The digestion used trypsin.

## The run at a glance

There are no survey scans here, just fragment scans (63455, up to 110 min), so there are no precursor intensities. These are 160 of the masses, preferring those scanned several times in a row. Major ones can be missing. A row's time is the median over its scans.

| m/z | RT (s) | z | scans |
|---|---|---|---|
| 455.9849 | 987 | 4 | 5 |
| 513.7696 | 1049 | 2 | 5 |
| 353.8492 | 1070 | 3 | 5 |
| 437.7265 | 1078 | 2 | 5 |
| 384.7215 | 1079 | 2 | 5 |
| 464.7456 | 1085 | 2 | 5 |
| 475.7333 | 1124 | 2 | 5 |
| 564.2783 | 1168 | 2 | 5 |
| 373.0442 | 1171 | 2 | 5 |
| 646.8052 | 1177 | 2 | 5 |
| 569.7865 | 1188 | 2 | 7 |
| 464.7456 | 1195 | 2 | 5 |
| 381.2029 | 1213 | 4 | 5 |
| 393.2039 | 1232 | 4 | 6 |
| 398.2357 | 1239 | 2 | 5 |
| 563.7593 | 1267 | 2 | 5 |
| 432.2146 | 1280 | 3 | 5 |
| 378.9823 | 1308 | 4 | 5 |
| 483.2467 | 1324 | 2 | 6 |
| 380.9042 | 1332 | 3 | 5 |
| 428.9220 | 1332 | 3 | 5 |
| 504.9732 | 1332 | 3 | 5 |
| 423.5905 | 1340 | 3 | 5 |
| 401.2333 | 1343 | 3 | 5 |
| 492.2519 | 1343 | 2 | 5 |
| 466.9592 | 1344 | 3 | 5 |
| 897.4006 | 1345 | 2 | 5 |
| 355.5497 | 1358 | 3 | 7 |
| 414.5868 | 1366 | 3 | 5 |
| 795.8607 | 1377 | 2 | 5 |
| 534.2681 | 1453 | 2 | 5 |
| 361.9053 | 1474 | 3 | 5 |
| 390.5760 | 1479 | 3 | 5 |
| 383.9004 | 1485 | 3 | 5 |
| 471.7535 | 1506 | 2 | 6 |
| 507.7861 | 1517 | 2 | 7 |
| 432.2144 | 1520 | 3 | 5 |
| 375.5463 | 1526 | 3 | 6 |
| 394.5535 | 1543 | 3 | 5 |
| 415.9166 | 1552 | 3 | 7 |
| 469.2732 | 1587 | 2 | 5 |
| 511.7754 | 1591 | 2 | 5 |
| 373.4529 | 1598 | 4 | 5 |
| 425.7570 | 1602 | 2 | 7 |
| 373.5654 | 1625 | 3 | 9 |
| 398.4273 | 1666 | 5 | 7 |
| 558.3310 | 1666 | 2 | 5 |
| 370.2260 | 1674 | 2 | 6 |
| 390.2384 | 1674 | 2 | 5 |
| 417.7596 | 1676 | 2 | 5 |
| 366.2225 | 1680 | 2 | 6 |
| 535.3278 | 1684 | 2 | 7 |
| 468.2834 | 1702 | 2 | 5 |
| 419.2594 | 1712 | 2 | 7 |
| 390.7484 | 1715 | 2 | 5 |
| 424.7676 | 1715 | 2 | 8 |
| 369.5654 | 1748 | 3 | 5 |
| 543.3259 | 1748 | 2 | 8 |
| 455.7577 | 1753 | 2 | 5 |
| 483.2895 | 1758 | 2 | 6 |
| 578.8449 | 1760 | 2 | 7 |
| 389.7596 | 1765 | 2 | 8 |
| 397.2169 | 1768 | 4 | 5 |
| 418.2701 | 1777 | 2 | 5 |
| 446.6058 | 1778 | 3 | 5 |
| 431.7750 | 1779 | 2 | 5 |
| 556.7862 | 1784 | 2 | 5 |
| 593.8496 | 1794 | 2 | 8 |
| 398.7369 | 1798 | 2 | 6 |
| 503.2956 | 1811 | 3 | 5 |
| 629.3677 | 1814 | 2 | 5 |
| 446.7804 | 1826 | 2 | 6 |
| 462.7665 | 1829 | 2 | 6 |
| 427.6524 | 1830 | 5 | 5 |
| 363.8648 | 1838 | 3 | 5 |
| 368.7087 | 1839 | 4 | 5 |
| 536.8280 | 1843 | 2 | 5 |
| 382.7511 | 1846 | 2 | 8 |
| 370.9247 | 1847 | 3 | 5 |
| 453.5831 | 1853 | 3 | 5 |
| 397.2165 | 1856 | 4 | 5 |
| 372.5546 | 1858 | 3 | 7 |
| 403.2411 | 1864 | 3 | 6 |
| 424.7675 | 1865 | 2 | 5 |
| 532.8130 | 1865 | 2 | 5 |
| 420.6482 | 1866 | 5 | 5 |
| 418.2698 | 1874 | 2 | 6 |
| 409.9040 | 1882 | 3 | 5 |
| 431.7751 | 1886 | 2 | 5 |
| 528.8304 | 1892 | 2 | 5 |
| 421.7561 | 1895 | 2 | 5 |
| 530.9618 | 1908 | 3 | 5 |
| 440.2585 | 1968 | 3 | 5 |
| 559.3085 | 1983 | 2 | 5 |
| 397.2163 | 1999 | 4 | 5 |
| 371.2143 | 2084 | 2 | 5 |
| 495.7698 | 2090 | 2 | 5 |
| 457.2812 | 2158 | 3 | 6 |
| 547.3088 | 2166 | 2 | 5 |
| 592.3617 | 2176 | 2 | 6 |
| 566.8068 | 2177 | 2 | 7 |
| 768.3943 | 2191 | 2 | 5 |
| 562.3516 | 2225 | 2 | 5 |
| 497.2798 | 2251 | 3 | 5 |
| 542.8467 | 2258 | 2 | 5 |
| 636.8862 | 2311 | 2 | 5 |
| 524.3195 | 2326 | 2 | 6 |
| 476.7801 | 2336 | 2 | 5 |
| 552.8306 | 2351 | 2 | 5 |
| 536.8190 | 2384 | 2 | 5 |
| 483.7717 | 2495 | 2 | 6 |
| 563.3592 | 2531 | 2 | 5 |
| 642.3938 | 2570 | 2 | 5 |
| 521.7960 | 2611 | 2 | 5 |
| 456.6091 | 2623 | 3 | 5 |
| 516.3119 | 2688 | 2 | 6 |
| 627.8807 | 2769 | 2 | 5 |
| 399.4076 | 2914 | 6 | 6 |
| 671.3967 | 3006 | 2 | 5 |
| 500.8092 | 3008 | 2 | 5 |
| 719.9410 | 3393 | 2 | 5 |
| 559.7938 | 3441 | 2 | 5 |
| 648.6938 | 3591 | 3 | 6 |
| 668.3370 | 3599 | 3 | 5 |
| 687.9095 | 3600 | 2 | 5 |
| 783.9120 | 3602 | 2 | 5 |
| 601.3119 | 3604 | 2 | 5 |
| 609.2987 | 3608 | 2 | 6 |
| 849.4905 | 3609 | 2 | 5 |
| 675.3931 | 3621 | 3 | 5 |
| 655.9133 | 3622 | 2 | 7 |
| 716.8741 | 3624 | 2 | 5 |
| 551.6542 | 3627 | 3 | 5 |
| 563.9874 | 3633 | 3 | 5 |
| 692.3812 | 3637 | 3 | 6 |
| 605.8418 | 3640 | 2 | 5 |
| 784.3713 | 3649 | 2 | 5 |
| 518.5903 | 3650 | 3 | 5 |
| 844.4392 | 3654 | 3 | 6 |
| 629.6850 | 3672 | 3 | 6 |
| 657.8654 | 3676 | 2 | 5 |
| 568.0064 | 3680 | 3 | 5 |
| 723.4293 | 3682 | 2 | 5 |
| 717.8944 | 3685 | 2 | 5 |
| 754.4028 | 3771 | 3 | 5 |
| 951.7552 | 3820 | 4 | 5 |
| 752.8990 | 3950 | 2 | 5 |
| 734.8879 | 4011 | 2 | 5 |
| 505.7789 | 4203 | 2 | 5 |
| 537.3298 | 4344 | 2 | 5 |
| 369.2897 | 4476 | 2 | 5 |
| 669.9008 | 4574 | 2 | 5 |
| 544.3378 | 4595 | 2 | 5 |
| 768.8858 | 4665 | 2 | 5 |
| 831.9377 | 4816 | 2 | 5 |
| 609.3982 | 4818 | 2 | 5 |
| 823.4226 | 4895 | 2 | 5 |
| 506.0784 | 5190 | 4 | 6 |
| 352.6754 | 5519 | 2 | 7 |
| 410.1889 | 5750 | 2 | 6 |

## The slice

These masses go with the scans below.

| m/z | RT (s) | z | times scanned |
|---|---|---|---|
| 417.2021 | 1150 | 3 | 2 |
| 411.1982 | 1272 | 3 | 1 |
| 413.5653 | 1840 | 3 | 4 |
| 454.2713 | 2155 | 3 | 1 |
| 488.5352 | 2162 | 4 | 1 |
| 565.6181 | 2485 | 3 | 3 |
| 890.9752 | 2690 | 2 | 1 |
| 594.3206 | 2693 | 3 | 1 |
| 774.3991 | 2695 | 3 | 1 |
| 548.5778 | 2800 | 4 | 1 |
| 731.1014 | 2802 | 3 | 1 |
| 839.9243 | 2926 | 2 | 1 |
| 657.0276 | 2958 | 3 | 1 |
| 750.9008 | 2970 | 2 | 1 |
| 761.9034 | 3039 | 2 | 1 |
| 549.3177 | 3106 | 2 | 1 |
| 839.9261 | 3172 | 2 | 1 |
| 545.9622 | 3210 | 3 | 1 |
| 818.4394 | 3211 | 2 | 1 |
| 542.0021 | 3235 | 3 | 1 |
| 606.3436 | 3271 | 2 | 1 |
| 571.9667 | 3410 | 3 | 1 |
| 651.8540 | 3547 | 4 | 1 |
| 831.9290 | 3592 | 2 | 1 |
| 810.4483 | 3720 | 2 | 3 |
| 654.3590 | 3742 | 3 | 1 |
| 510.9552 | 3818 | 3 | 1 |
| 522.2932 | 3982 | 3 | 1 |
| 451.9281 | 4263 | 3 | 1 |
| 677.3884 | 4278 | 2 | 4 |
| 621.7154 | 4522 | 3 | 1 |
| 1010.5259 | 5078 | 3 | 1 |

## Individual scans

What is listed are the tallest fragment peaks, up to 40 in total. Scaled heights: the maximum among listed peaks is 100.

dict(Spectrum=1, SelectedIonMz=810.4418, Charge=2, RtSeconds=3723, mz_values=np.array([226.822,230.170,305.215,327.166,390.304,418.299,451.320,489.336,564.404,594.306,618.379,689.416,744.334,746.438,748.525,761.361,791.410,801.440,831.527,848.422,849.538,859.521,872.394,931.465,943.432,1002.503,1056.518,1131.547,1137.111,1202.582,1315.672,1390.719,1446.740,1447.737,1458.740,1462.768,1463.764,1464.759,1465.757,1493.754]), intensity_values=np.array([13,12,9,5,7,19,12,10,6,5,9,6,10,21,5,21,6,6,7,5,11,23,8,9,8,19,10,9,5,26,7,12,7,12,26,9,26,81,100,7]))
Best hit: [TMTpro]-LAEAGIPTQMER (confidence 0.99)
Explained peaks: 761.361 y6; 931.465 y8; 1002.503 y9; 1131.547 y10; 1202.582 y11; 418.299 b1; 489.336 b2; 618.379 b3; 689.416 b4; 746.438 b5; 859.521 b6; 744.334 y6-NH3; 390.304 a1; 831.527 a6; 801.440 precursor-H2O(2+); 327.166 internal-PTQ; 305.215 intact tag

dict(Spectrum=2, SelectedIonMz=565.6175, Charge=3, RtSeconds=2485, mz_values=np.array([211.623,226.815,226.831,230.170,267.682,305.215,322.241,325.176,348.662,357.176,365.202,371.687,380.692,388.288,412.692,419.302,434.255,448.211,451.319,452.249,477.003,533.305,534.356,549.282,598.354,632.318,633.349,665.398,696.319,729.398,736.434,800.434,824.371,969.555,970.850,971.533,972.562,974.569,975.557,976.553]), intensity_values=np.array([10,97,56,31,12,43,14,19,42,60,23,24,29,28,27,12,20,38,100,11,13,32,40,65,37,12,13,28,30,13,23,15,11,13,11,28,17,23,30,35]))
Best hit: [TMTpro]-EDM[Oxidation]QAAMM[Oxidation]K[TMTpro] (confidence 0.99)
Explained peaks: 451.319 y1; 598.354 y2; 729.398 y3; 365.202 y3(2+); 800.434 y4; 434.255 b1; 549.282 b2; 696.319 b3; 824.371 b4; 534.356 y2-CH4SO; 665.398 y3-CH4SO; 736.434 y4-CH4SO; 632.318 b3-CH4SO; 305.215 intact tag

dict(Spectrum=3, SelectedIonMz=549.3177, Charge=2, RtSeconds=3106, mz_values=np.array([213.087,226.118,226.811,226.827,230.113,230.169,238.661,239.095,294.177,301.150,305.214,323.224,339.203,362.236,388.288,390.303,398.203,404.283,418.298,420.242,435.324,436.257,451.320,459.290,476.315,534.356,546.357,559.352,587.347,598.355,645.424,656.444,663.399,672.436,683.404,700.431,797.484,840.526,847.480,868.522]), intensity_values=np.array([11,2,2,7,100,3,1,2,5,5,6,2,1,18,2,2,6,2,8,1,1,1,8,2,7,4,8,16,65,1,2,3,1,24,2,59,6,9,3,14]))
Best hit: [TMTpro]-GPQLPAPN (confidence 0.99)
Explained peaks: 230.113 y2; 301.150 y3; 398.203 y4; 362.236 b1; 459.290 b2; 587.347 b3; 700.431 b4; 797.484 b5; 868.522 b6; 213.087 y2-NH3; 683.404 b4-NH3; 559.352 a3; 672.436 a4; 840.526 a6; 226.118 internal-PQ; 339.203 internal-PQL; 436.257 internal-PQLP; 305.214 intact tag

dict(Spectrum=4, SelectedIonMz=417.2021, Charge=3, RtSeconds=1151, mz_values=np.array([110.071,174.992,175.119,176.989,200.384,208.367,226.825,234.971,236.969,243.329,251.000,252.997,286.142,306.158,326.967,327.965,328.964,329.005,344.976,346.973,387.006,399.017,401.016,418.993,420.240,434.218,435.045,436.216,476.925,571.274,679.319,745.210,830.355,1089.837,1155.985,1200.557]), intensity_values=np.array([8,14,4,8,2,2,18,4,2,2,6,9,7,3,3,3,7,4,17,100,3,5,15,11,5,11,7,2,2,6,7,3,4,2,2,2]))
Best hit: [TMTpro]-DSGDHQMR (confidence 0.99)
Explained peaks: 175.119 y1; 306.158 y2; 434.218 y3; 571.274 y4; 286.142 y4(2+); 830.355 y7; 420.240 b1; 679.319 b4; 110.071 H immonium

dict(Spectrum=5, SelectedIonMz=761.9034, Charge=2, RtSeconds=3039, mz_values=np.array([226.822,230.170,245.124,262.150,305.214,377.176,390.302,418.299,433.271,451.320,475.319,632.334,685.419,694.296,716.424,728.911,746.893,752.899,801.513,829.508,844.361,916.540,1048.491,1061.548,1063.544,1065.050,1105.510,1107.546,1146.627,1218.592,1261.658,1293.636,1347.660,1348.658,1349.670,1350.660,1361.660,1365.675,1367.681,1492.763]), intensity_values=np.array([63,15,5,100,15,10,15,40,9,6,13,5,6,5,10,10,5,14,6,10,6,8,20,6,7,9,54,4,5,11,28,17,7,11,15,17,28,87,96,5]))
Best hit: [TMTpro]-LGPSGLSTEDSR (confidence 0.99)
Explained peaks: 262.150 y2; 377.176 y3; 694.296 y6; 1048.491 y10; 1105.510 y11; 418.299 b1; 475.319 b2; 716.424 b5; 829.508 b6; 916.540 b7; 1146.627 b9; 1261.658 b10; 245.124 y2-NH3; 390.302 a1; 801.513 a6; 752.899 precursor-H2O(2+); 305.214 intact tag

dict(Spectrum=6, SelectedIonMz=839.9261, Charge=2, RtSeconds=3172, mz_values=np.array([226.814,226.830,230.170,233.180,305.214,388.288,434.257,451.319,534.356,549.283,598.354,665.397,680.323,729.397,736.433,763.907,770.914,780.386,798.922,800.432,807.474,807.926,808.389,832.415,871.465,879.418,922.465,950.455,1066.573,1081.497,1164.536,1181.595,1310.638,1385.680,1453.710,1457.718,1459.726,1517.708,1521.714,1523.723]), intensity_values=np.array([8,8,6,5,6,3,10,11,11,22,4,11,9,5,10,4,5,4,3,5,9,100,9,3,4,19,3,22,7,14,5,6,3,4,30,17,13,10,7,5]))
Compared with scan 2, this peptide measures about 15.99 Da lighter. Recurring here: that scan's b1, b2, y1, y2, y3 and y4. Shifted by that mass: that scan's b3 to 680.323, b4 to 808.389.
Best hit: [TMTpro]-EDMQAAMM[Oxidation]K[TMTpro] (confidence 0.99)
Explained peaks: 451.319 y1; 598.354 y2; 729.397 y3; 800.432 y4; 871.465 y5; 434.257 b1; 549.283 b2; 680.323 b3; 808.389 b4; 879.418 b5; 950.455 b6; 1081.497 b7; 534.356 y2-CH4SO; 665.397 y3-CH4SO; 736.433 y4-CH4SO; 807.474 y5-CH4SO; 1066.573 y7-CH4SO; 1181.595 y8-CH4SO; 1164.536 b8-CH4SO; 780.386 a4; 922.465 a6; 807.926 precursor-CH4SO(2+); 305.214 intact tag

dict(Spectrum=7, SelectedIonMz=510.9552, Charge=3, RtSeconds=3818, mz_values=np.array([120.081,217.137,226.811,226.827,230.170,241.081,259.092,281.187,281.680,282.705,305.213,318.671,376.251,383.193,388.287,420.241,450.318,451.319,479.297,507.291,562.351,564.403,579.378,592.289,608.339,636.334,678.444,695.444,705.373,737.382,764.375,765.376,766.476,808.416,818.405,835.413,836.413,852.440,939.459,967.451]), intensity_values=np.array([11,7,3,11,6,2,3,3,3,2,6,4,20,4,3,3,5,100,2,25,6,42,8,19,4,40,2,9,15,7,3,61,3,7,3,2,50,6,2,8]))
Best hit: [TMTpro]-AMEEAMIK[TMTpro] (confidence 0.99)
Explained peaks: 451.319 y1; 564.403 y2; 282.705 y2(2+); 695.444 y3; 766.476 y4; 376.251 b1; 507.291 b2; 636.334 b3; 765.376 b4; 836.413 b5; 967.451 b6; 818.405 b5-H2O; 479.297 a2; 608.339 a3; 737.382 a4; 808.416 a5; 939.459 a6; 241.081 internal-EE-H2O; 259.092 internal-EE; 305.213 intact tag

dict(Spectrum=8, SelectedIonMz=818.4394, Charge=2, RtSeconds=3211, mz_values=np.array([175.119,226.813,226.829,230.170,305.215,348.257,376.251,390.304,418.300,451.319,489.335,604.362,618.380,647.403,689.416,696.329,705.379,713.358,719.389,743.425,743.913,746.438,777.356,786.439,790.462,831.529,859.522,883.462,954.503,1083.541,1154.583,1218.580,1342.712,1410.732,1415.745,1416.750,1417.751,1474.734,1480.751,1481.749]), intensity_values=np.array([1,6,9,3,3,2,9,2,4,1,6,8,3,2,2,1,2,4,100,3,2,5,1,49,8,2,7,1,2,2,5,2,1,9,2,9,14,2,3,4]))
Compared with scan 1, this peptide measures about 16.00 Da heavier. Recurring here: that scan's b1, b2, b3, b4, b5 and b6. Moved by the same mass: that scan's y6 to 777.356, y11 to 1218.580.
Best hit: [TMTpro]-LAEAGIPTQM[Oxidation]ER (confidence 0.90)
Explained peaks: 175.119 y1; 777.356 y6; 1218.580 y11; 418.300 b1; 489.335 b2; 618.380 b3; 689.416 b4; 746.438 b5; 859.522 b6; 713.358 y6-CH4SO; 883.462 y8-CH4SO; 954.503 y9-CH4SO; 1083.541 y10-CH4SO; 1154.583 y11-CH4SO; 390.304 a1; 831.529 a6; 786.439 precursor-CH4SO(2+); 305.215 intact tag

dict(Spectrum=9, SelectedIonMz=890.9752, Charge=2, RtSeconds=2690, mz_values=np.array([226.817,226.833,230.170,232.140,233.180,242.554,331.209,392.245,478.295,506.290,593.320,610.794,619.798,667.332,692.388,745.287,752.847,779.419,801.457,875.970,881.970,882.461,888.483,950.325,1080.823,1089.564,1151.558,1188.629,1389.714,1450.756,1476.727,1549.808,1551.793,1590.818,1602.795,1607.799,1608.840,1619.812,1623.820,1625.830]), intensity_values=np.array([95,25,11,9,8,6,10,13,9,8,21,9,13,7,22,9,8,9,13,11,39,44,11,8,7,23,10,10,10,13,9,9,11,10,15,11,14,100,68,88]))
Best hit: [TMTpro]-SNSVSNSGNSLVVGR (confidence 0.99)
Explained peaks: 232.140 y2; 331.209 y3; 801.457 y8; 888.483 y9; 1089.564 y11; 1188.629 y12; 1389.714 y14; 392.245 b1; 506.290 b2; 593.320 b3; 692.388 b4; 779.419 b5; 1151.558 b9; 1450.756 b12; 1549.808 b13; 478.295 a2; 881.970 precursor-H2O(2+); 882.461 precursor-NH3(2+)

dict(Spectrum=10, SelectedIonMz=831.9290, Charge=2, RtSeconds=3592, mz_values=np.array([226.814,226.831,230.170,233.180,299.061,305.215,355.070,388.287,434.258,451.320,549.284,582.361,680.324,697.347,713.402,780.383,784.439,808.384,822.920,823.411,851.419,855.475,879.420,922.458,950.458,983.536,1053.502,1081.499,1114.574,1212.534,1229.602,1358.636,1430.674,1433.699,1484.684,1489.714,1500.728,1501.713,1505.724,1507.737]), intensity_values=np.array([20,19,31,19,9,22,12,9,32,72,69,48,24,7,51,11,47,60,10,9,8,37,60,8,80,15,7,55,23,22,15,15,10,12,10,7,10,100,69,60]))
Against scan 6, this peptide measures about 15.99 Da lighter. Shared peaks include that scan's b1, b2, b3, b4, b5, b6, b7 and y1. Moved by the same mass: scan 6's y2 to 582.361, y3 to 713.402, y4 to 784.439, y5 to 855.475.
Best hit: [TMTpro]-EDMQAAMMK[TMTpro] (confidence 0.99)
Explained peaks: 451.320 y1; 582.361 y2; 713.402 y3; 784.439 y4; 855.475 y5; 983.536 y6; 1114.574 y7; 1229.602 y8; 434.258 b1; 549.284 b2; 680.324 b3; 808.384 b4; 879.420 b5; 950.458 b6; 1081.499 b7; 1212.534 b8; 922.458 a6; 1053.502 a7; 822.920 precursor-H2O(2+); 823.411 precursor-NH3(2+); 305.215 intact tag

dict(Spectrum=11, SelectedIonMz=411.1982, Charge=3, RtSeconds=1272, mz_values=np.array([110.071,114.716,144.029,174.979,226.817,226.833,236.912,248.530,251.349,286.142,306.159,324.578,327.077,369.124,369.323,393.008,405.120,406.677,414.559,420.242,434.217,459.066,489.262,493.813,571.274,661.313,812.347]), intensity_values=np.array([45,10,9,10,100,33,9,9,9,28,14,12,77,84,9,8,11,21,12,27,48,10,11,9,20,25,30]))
Relative to scan 4, this peptide measures about 18.01 Da lighter. The peaks in common include that scan's b1, y2, y3, y4 and y4(2+). Shifted by that mass: scan 4's b4 to 661.313, y7 to 812.347.
Best hit: [TMTpro]-DSGD[Dehydrated]HQMR (confidence 0.50) or [TMTpro]-DS[Dehydrated]GDHQMR (confidence 0.35)
Explained peaks under the best match: 306.159 y2; 434.217 y3; 571.274 y4; 286.142 y4(2+); 812.347 y7; 406.677 y7(2+); 420.242 b1; 661.313 b4; 489.262 b2-H2O; 110.071 H immonium

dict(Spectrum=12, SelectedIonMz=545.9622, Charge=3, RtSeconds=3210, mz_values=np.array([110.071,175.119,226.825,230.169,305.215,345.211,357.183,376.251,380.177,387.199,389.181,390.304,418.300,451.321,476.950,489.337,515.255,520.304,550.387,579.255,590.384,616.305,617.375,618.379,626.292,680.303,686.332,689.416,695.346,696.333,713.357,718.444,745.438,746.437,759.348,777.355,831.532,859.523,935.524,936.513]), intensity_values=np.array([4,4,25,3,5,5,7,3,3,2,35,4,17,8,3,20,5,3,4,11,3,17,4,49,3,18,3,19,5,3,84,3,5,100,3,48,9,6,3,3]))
The same neutral mass as scan 8, in a different charge state and at about the same time. Recurring here: that scan's b1, b2, b3, b4, b5, b6, y1 and y6.
Best hit: [TMTpro]-LAEAGIPTQM[Oxidation]ER (confidence 0.99)
Explained peaks: 175.119 y1; 579.255 y4; 680.303 y5; 777.355 y6; 389.181 y6(2+); 418.300 b1; 489.337 b2; 618.379 b3; 689.416 b4; 746.437 b5; 859.523 b6; 387.199 y3-CH4SO; 515.255 y4-CH4SO; 616.305 y5-CH4SO; 713.357 y6-CH4SO; 759.348 y6-H2O; 357.183 y6-CH4SO(2+); 380.177 y6-H2O(2+); 390.304 a1; 590.384 a3; 718.444 a5; 831.532 a6; 305.215 intact tag

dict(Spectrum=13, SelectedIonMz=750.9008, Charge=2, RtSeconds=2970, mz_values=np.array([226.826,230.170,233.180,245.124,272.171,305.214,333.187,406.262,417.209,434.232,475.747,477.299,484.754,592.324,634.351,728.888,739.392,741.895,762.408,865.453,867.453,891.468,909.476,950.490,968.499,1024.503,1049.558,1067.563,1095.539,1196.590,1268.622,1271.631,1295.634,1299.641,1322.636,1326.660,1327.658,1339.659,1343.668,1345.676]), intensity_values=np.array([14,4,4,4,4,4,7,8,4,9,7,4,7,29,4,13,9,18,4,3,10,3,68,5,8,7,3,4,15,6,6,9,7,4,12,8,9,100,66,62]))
Best hit: [TMTpro]-TADFQTVTASR (confidence 0.99)
Explained peaks: 333.187 y3; 434.232 y4; 634.351 y6; 762.408 y7; 909.476 y8; 1024.503 y9; 1095.539 y10; 406.262 b1; 477.299 b2; 592.324 b3; 739.392 b4; 867.453 b5; 968.499 b6; 1067.563 b7; 245.124 y2-NH3; 417.209 y4-NH3; 891.468 y8-H2O; 950.490 b6-H2O; 1049.558 b7-H2O; 741.895 precursor-H2O(2+); 305.214 intact tag

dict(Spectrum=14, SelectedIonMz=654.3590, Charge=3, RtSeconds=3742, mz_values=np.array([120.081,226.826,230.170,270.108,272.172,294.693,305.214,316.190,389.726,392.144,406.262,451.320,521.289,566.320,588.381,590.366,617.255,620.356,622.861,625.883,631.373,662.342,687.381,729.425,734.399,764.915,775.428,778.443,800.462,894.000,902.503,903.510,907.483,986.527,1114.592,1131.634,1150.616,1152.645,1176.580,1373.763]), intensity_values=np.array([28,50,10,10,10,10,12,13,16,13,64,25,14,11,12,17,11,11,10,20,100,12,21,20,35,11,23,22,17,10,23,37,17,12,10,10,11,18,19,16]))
Best hit: [TMTpro]-SEVNLGAGEAGSVTIPR (confidence 0.99)
Explained peaks: 272.172 y2; 729.425 y7; 800.462 y8; 986.527 y10; 1114.592 y12; 521.289 b2; 620.356 b3; 734.399 b4; 305.214 intact tag

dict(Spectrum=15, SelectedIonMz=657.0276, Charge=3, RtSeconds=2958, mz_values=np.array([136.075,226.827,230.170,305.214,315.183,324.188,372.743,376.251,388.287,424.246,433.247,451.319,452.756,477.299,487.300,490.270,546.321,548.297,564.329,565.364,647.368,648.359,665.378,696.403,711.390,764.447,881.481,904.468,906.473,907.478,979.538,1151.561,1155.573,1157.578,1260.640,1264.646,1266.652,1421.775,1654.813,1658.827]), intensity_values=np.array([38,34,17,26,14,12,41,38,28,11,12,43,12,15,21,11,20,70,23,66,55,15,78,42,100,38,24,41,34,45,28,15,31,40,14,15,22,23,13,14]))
Best hit: [TMTpro]-AGDPMTLQEK[TMTpro]DR (confidence 0.25)
Explained peaks: 979.538 y5; 490.270 y5(2+); 1421.775 y9; 711.390 y9(2+); 376.251 b1; 548.297 b3; 305.214 intact tag

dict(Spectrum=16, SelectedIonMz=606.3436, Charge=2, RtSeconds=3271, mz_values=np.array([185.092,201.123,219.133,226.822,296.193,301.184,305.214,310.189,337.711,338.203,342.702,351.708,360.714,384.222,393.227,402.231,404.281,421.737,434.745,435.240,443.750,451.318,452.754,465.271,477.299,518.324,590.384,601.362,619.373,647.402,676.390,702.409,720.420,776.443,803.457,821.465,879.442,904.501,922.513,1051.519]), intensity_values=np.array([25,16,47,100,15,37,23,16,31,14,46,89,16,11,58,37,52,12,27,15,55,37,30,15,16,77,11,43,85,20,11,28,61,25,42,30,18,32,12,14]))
Best hit: [TMTpro]-VNTTTTASL (confidence 0.99)
Explained peaks: 219.133 y2; 404.281 b1; 518.324 b2; 619.373 b3; 720.420 b4; 821.465 b5; 922.513 b6; 201.123 y2-H2O; 601.362 b3-H2O; 702.409 b4-H2O; 803.457 b5-H2O; 904.501 b6-H2O; 305.214 intact tag
Probable co-eluting peptide: [TMTpro]-ATLGEVGNAEHM[Oxidation]LR (3+), giving 435.240 y3; 477.299 b2; 590.384 b3; 647.402 b4; 776.443 b5

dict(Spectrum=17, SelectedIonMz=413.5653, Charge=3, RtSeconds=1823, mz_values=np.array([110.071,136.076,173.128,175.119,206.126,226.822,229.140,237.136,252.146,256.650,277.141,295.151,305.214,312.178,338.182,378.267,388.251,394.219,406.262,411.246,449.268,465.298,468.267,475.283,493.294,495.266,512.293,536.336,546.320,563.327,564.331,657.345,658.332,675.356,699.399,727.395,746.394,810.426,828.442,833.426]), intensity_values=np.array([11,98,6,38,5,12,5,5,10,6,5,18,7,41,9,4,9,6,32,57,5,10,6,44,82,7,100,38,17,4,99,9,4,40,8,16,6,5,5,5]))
Best hit: [TMTpro]-TSAYTVHR (confidence 0.99)
Explained peaks: 175.119 y1; 312.178 y2; 411.246 y3; 206.126 y3(2+); 512.293 y4; 256.650 y4(2+); 675.356 y5; 338.182 y5(2+); 746.394 y6; 833.426 y7; 406.262 b1; 493.294 b2; 564.331 b3; 727.395 b4; 828.442 b5; 295.151 y2-NH3; 394.219 y3-NH3; 495.266 y4-NH3; 657.345 y5-H2O; 658.332 y5-NH3; 475.283 b2-H2O; 546.320 b3-H2O; 810.426 b5-H2O; 378.267 a1; 465.298 a2; 536.336 a3; 699.399 a4; 237.136 internal-VH; 110.071 H immonium; 136.076 Y immonium; 305.214 intact tag

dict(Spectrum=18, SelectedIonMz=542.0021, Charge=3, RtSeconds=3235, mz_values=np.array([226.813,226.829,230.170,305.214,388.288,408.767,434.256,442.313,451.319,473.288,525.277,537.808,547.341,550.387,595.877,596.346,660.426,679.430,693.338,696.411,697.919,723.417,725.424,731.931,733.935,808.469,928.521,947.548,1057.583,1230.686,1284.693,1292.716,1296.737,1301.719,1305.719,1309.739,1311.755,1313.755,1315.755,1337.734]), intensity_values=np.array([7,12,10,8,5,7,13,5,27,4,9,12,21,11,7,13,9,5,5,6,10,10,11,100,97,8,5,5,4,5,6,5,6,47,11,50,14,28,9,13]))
Best hit: [TMTpro]-ELIREEVK[TMTpro] (confidence 0.99)
Explained peaks: 451.319 y1; 550.387 y2; 679.430 y3; 808.469 y4; 595.877 y7(2+); 434.256 b1; 547.341 b2; 660.426 b3; 408.767 b4(2+); 473.288 b5(2+); 537.808 b6(2+); 947.548 y5-NH3; 1057.583 b6-NH3; 305.214 intact tag

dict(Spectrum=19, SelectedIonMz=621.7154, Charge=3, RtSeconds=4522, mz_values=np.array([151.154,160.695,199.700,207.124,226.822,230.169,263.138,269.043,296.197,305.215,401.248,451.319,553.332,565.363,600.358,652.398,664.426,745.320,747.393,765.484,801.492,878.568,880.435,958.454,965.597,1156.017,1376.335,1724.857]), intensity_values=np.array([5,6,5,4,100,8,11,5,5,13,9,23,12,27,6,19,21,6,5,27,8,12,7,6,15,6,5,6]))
Best hit: [TMTpro]-FTVLISPHVNK[TMTpro] (confidence 0.99)
Explained peaks: 451.319 y1; 565.363 y2; 664.426 y3; 801.492 y4; 401.248 y4(2+); 553.332 b2; 652.398 b3; 765.484 b4; 878.568 b5; 965.597 b6; 600.358 b8(2+); 305.215 intact tag

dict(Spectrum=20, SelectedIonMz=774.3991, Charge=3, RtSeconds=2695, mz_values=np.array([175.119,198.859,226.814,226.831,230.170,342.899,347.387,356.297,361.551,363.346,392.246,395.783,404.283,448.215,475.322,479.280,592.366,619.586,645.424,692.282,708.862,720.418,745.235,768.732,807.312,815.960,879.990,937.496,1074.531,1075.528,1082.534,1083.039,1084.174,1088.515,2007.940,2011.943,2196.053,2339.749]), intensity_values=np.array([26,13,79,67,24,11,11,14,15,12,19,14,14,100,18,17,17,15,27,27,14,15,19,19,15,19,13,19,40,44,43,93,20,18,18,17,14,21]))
Best hit: [TMTpro]-SSLQAYQK[TMTpro]DEDGTDR (confidence 0.99)
Explained peaks: 175.119 y1; 448.215 y4; 692.282 y6; 807.312 y7; 392.246 b1; 479.280 b2; 592.366 b3; 720.418 b4; 879.990 b10(2+); 937.496 b11(2+); 768.732 precursor-NH3(3+)

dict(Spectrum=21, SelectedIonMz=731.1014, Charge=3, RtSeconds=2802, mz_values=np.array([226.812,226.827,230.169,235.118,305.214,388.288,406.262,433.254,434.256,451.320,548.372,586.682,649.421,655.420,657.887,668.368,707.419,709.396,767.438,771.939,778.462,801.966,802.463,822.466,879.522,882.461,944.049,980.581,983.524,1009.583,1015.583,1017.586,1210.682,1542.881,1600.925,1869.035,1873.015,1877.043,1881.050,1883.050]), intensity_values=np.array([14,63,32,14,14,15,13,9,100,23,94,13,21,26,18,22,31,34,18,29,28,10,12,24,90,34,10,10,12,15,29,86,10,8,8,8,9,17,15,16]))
Best hit: [TMTpro]-EPHVDK[TMTpro]VETPK[TMTpro] (confidence 0.99)
Explained peaks: 451.320 y1; 548.372 y2; 649.421 y3; 778.462 y4; 655.420 y6(2+); 879.522 y10(2+); 586.682 y10(3+); 434.256 b1; 668.368 b3; 767.438 b4; 882.461 b5; 657.887 b6(2+); 707.419 b7(2+); 1542.881 b8; 771.939 b8(2+); 822.466 b9(2+); 406.262 a1; 235.118 internal-PH; 980.581 internal-PHVDK[TMTpro]V; 305.214 intact tag

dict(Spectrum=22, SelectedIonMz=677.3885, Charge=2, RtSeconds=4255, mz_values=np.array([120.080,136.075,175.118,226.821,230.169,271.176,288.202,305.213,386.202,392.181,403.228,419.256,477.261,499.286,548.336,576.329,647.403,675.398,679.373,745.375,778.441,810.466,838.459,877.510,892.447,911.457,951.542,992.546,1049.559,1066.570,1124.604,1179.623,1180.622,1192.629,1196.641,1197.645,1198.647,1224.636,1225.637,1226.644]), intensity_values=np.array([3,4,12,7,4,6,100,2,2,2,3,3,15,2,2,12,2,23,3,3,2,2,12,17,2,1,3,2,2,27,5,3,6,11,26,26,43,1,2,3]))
Best hit: [TMTpro]-GDVVYLDLR (confidence 0.99)
Explained peaks: 175.118 y1; 288.202 y2; 403.228 y3; 679.373 y5; 778.441 y6; 877.510 y7; 992.546 y8; 477.261 b2; 576.329 b3; 675.398 b4; 838.459 b5; 951.542 b6; 1066.570 b7; 271.176 y2-NH3; 386.202 y3-NH3; 499.286 y4-NH3; 548.336 a3; 647.403 a4; 810.466 a5; 392.181 internal-YLD; 136.075 Y immonium; 305.213 intact tag

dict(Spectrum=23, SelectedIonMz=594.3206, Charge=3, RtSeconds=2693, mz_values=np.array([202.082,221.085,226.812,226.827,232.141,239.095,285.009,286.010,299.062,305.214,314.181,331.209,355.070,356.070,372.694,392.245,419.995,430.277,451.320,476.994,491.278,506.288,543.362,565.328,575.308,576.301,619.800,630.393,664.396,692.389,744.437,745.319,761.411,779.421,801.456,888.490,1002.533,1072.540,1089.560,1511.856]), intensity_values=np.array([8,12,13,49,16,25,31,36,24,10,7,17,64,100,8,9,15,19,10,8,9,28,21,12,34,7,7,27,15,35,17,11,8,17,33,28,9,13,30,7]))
The same neutral mass as scan 9, in a different charge state and at about the same time. Recurring here: scan 9's b2, b4, b5, y2, y3, y8, y9 and y11.
Best hit: [TMTpro]-SNSVSNSGNSLVVGR (confidence 0.99)
Explained peaks: 232.141 y2; 331.209 y3; 430.277 y4; 543.362 y5; 630.393 y6; 744.437 y7; 801.456 y8; 888.490 y9; 1002.533 y10; 1089.560 y11; 392.245 b1; 506.288 b2; 692.389 b4; 779.421 b5; 314.181 y3-NH3; 1072.540 y11-NH3; 575.308 b3-H2O; 761.411 b5-H2O; 565.328 a3; 664.396 a4; 202.082 internal-NS; 305.214 intact tag

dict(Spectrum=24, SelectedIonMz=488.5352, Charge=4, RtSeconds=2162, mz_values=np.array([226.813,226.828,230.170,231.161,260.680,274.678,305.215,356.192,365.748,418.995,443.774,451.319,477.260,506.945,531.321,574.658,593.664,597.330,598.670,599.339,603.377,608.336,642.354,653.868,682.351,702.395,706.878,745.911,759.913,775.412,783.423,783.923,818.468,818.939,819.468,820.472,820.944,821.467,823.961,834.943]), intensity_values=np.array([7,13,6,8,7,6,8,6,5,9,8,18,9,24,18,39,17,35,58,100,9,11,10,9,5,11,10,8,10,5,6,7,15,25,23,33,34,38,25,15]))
Best hit: [TMTpro]-RSPLQEREEAK[TMTpro] (confidence 0.99)
Explained peaks: 451.319 y1; 597.330 y7(2+); 653.868 y8(2+); 702.395 y9(2+); 745.911 y10(2+); 231.161 b1(2+); 274.678 b2(2+); 443.774 b5(2+); 477.260 b9(3+); 531.321 b2-NH3; 642.354 b8-NH3(2+); 706.878 b9-NH3(2+); 305.215 intact tag

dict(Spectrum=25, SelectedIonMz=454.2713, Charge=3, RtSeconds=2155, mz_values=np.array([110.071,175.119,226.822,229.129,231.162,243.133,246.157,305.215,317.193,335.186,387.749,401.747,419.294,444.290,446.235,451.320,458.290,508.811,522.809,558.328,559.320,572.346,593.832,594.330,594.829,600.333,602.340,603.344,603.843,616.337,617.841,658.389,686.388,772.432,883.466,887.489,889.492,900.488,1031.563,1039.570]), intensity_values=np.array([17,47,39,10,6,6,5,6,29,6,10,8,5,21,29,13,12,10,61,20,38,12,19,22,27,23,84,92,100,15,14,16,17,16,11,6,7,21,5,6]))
Best hit: [TMTpro]-RQNVLEAAR (confidence 0.99)
Explained peaks: 175.119 y1; 246.157 y2; 317.193 y3; 446.235 y4; 559.320 y5; 658.389 y6; 772.432 y7; 900.488 y8; 231.162 b1(2+); 401.747 b4(2+); 458.290 b5(2+); 522.809 b6(2+); 558.328 b7(2+); 229.129 y2-NH3; 883.466 y8-NH3; 572.346 b2-NH3; 686.388 b3-NH3; 305.215 intact tag

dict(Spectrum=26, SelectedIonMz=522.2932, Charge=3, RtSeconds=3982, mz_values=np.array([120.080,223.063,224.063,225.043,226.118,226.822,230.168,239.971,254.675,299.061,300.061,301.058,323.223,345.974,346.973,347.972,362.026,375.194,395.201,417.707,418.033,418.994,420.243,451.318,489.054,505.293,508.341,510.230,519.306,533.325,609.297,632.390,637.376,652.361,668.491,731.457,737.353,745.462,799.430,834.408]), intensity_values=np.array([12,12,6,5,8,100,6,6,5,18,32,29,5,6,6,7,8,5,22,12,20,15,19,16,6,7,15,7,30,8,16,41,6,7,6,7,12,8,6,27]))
Best hit: [TMTpro]-DVLVPQVDGYR (confidence 0.99)
Explained peaks: 395.201 y3; 510.230 y4; 609.297 y5; 737.353 y6; 834.408 y7; 417.707 y7(2+); 420.243 b1; 519.306 b2; 632.390 b3; 731.457 b4

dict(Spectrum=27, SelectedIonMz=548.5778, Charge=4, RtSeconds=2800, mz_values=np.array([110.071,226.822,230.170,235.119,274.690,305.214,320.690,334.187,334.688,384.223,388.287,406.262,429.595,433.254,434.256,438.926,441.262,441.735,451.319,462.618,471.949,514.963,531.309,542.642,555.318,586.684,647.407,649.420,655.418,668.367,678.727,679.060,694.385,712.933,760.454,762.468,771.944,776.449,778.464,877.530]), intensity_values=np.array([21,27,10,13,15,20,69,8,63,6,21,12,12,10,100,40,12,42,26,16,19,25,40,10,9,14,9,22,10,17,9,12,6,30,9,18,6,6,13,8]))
The same neutral mass as scan 21, in a different charge state and at about the same time. The peaks in common include scan 21's b1, b3, b8(2+), y1, y3, y4, y6(2+) and y10(3+).
Best hit: [TMTpro]-EPHVDK[TMTpro]VETPK[TMTpro] (confidence 0.99)
Explained peaks: 451.319 y1; 274.690 y2(2+); 649.420 y3; 778.464 y4; 877.530 y5; 655.418 y6(2+); 712.933 y7(2+); 762.468 y8(2+); 586.684 y10(3+); 434.256 b1; 531.309 b2; 668.367 b3; 334.688 b3(2+); 384.223 b4(2+); 441.735 b5(2+); 438.926 b6(3+); 471.949 b7(3+); 771.944 b8(2+); 514.963 b8(3+); 760.454 y4-H2O; 406.262 a1; 235.119 internal-PH; 334.187 internal-PHV; 647.407 internal-VDK[TMTpro]; 776.449 internal-DK[TMTpro]VE; 110.071 H immonium; 305.214 intact tag

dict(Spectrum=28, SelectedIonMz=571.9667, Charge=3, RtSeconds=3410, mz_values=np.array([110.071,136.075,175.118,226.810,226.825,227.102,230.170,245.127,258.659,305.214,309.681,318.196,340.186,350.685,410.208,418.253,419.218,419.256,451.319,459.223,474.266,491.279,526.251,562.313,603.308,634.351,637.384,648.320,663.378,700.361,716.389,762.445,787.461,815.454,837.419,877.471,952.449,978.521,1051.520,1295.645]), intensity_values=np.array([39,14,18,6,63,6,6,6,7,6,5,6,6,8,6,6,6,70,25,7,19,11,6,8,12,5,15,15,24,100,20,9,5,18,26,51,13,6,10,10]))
Best hit: [TMTpro]-NPFVDHPELADR (confidence 0.99)
Explained peaks: 175.118 y1; 474.266 y4; 603.308 y5; 700.361 y6; 350.685 y6(2+); 837.419 y7; 952.449 y8; 1051.520 y9; 1295.645 y11; 648.320 y11(2+); 419.256 b1; 663.378 b3; 762.445 b4; 877.471 b5; 410.208 y7-H2O(2+); 227.102 internal-PE; 245.127 internal-PF; 340.186 internal-PEL; 459.223 internal-PFVD; 526.251 internal-PELAD; 110.071 H immonium; 305.214 intact tag
Probable co-eluting peptide: [TMTpro]-ADAPGVYVGEK[TMTpro] (3+), giving 451.319 y1; 491.279 b2; 562.313 b3; 637.384 y3; 716.389 b5; 815.454 b6; 978.521 b7

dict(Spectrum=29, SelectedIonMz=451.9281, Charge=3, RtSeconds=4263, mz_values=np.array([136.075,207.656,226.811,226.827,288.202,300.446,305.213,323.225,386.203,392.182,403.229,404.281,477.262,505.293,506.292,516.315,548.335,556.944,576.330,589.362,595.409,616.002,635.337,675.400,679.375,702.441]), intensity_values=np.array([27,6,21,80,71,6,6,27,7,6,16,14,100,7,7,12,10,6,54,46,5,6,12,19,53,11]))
Same neutral mass as scan 22, at another charge and at about the same time. The peaks in common include scan 22's b2, b3, b4, y2, y3 and y5.
Best hit: [TMTpro]-GDVVYLDLR (confidence 0.99)
Explained peaks: 288.202 y2; 403.229 y3; 516.315 y4; 679.375 y5; 477.262 b2; 576.330 b3; 675.400 b4; 386.203 y3-NH3; 548.335 a3; 392.182 internal-YLD; 136.075 Y immonium; 305.213 intact tag

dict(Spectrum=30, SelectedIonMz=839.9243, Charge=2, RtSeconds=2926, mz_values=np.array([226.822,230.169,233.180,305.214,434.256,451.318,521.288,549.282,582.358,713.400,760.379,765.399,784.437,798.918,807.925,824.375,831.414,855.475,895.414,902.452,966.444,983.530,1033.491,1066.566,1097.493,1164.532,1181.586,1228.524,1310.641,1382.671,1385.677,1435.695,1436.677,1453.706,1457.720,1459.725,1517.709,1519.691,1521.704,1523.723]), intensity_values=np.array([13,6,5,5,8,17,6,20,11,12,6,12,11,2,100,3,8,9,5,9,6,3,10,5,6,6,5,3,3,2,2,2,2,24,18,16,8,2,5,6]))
Same precursor as scan 6, but 4 min earlier. A modification may sit on another residue here, which would move the fragments between the two sites. Shared peaks include scan 6's b1, b2 and y1.
Best hit: [TMTpro]-EDM[Oxidation]QAAMMK[TMTpro] (confidence 0.99)
Explained peaks: 451.318 y1; 582.358 y2; 713.400 y3; 784.437 y4; 855.475 y5; 983.530 y6; 434.256 b1; 549.282 b2; 824.375 b4; 895.414 b5; 966.444 b6; 1097.493 b7; 1228.524 b8; 1066.566 y7-CH4SO; 1181.586 y8-CH4SO; 760.379 b4-CH4SO; 902.452 b6-CH4SO; 1033.491 b7-CH4SO; 1164.532 b8-CH4SO; 521.288 a2; 807.925 precursor-CH4SO(2+); 831.414 precursor-NH3(2+); 305.214 intact tag

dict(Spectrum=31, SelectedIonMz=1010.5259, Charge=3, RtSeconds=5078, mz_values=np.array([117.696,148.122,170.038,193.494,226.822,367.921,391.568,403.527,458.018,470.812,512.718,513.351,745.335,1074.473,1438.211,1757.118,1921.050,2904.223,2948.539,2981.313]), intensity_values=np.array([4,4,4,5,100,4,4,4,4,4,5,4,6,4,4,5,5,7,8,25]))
Best hit: no confident match

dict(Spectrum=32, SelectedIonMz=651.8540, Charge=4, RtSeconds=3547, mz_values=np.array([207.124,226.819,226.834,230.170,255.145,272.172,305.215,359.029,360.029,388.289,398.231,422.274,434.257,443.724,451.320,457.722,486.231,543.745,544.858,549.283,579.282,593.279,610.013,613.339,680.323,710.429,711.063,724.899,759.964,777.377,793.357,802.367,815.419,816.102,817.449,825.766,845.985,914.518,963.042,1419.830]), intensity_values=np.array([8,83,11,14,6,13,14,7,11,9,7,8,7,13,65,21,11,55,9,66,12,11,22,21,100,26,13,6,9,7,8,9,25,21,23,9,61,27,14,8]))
Best hit: [TMTpro]-EDMPHGDVTTESLALK[TMTpro]PR (confidence 0.99)
Explained peaks: 272.172 y2; 544.858 y7(2+); 710.429 y10(2+); 759.964 y11(2+); 845.985 y13(2+); 914.518 y14(2+); 610.013 y14(3+); 963.042 y15(2+); 434.257 b1; 549.283 b2; 680.323 b3; 777.377 b4; 457.722 b5(2+); 486.231 b6(2+); 543.745 b7(2+); 593.279 b8(2+); 802.367 b12(2+); 255.145 y2-NH3; 793.357 b12-H2O(2+); 305.215 intact tag

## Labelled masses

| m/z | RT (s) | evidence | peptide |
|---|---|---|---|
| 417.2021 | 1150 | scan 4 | [TMTpro]-DSGDHQMR |
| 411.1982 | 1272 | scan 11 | [TMTpro]-DSGD[Dehydrated]HQMR (site uncertain) |
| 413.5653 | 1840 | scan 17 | [TMTpro]-TSAYTVHR |
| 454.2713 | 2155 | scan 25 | [TMTpro]-RQNVLEAAR |
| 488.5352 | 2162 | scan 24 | [TMTpro]-RSPLQEREEAK[TMTpro] |
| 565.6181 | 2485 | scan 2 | [TMTpro]-EDM[Oxidation]QAAMM[Oxidation]K[TMTpro] |
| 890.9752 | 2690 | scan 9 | [TMTpro]-SNSVSNSGNSLVVGR |
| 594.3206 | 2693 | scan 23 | [TMTpro]-SNSVSNSGNSLVVGR |
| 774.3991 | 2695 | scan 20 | [TMTpro]-SSLQAYQK[TMTpro]DEDGTDR |
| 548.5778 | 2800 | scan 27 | [TMTpro]-EPHVDK[TMTpro]VETPK[TMTpro] |
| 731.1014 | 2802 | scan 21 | [TMTpro]-EPHVDK[TMTpro]VETPK[TMTpro] |
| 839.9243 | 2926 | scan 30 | [TMTpro]-EDM[Oxidation]QAAMMK[TMTpro] |
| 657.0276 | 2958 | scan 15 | [TMTpro]-AGDPMTLQEK[TMTpro]DR (only a guess) |
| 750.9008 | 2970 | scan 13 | [TMTpro]-TADFQTVTASR |
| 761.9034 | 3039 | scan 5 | [TMTpro]-LGPSGLSTEDSR |
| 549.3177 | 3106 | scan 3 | [TMTpro]-GPQLPAPN |
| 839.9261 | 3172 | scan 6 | [TMTpro]-EDMQAAMM[Oxidation]K[TMTpro] |
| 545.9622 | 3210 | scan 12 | [TMTpro]-LAEAGIPTQM[Oxidation]ER |
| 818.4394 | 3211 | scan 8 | [TMTpro]-LAEAGIPTQM[Oxidation]ER |
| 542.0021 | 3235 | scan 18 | [TMTpro]-ELIREEVK[TMTpro] |
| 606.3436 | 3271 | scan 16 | [TMTpro]-VNTTTTASL |
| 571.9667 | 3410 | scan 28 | [TMTpro]-NPFVDHPELADR |
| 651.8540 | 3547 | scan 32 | [TMTpro]-EDMPHGDVTTESLALK[TMTpro]PR |
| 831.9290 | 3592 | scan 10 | [TMTpro]-EDMQAAMMK[TMTpro] |
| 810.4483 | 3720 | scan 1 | [TMTpro]-LAEAGIPTQMER |
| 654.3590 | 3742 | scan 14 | [TMTpro]-SEVNLGAGEAGSVTIPR |
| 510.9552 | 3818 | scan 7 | [TMTpro]-AMEEAMIK[TMTpro] |
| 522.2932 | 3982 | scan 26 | [TMTpro]-DVLVPQVDGYR |
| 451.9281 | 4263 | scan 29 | [TMTpro]-GDVVYLDLR |
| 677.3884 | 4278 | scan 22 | [TMTpro]-GDVVYLDLR |
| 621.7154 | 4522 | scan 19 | [TMTpro]-FTVLISPHVNK[TMTpro] |
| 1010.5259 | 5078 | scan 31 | unassigned |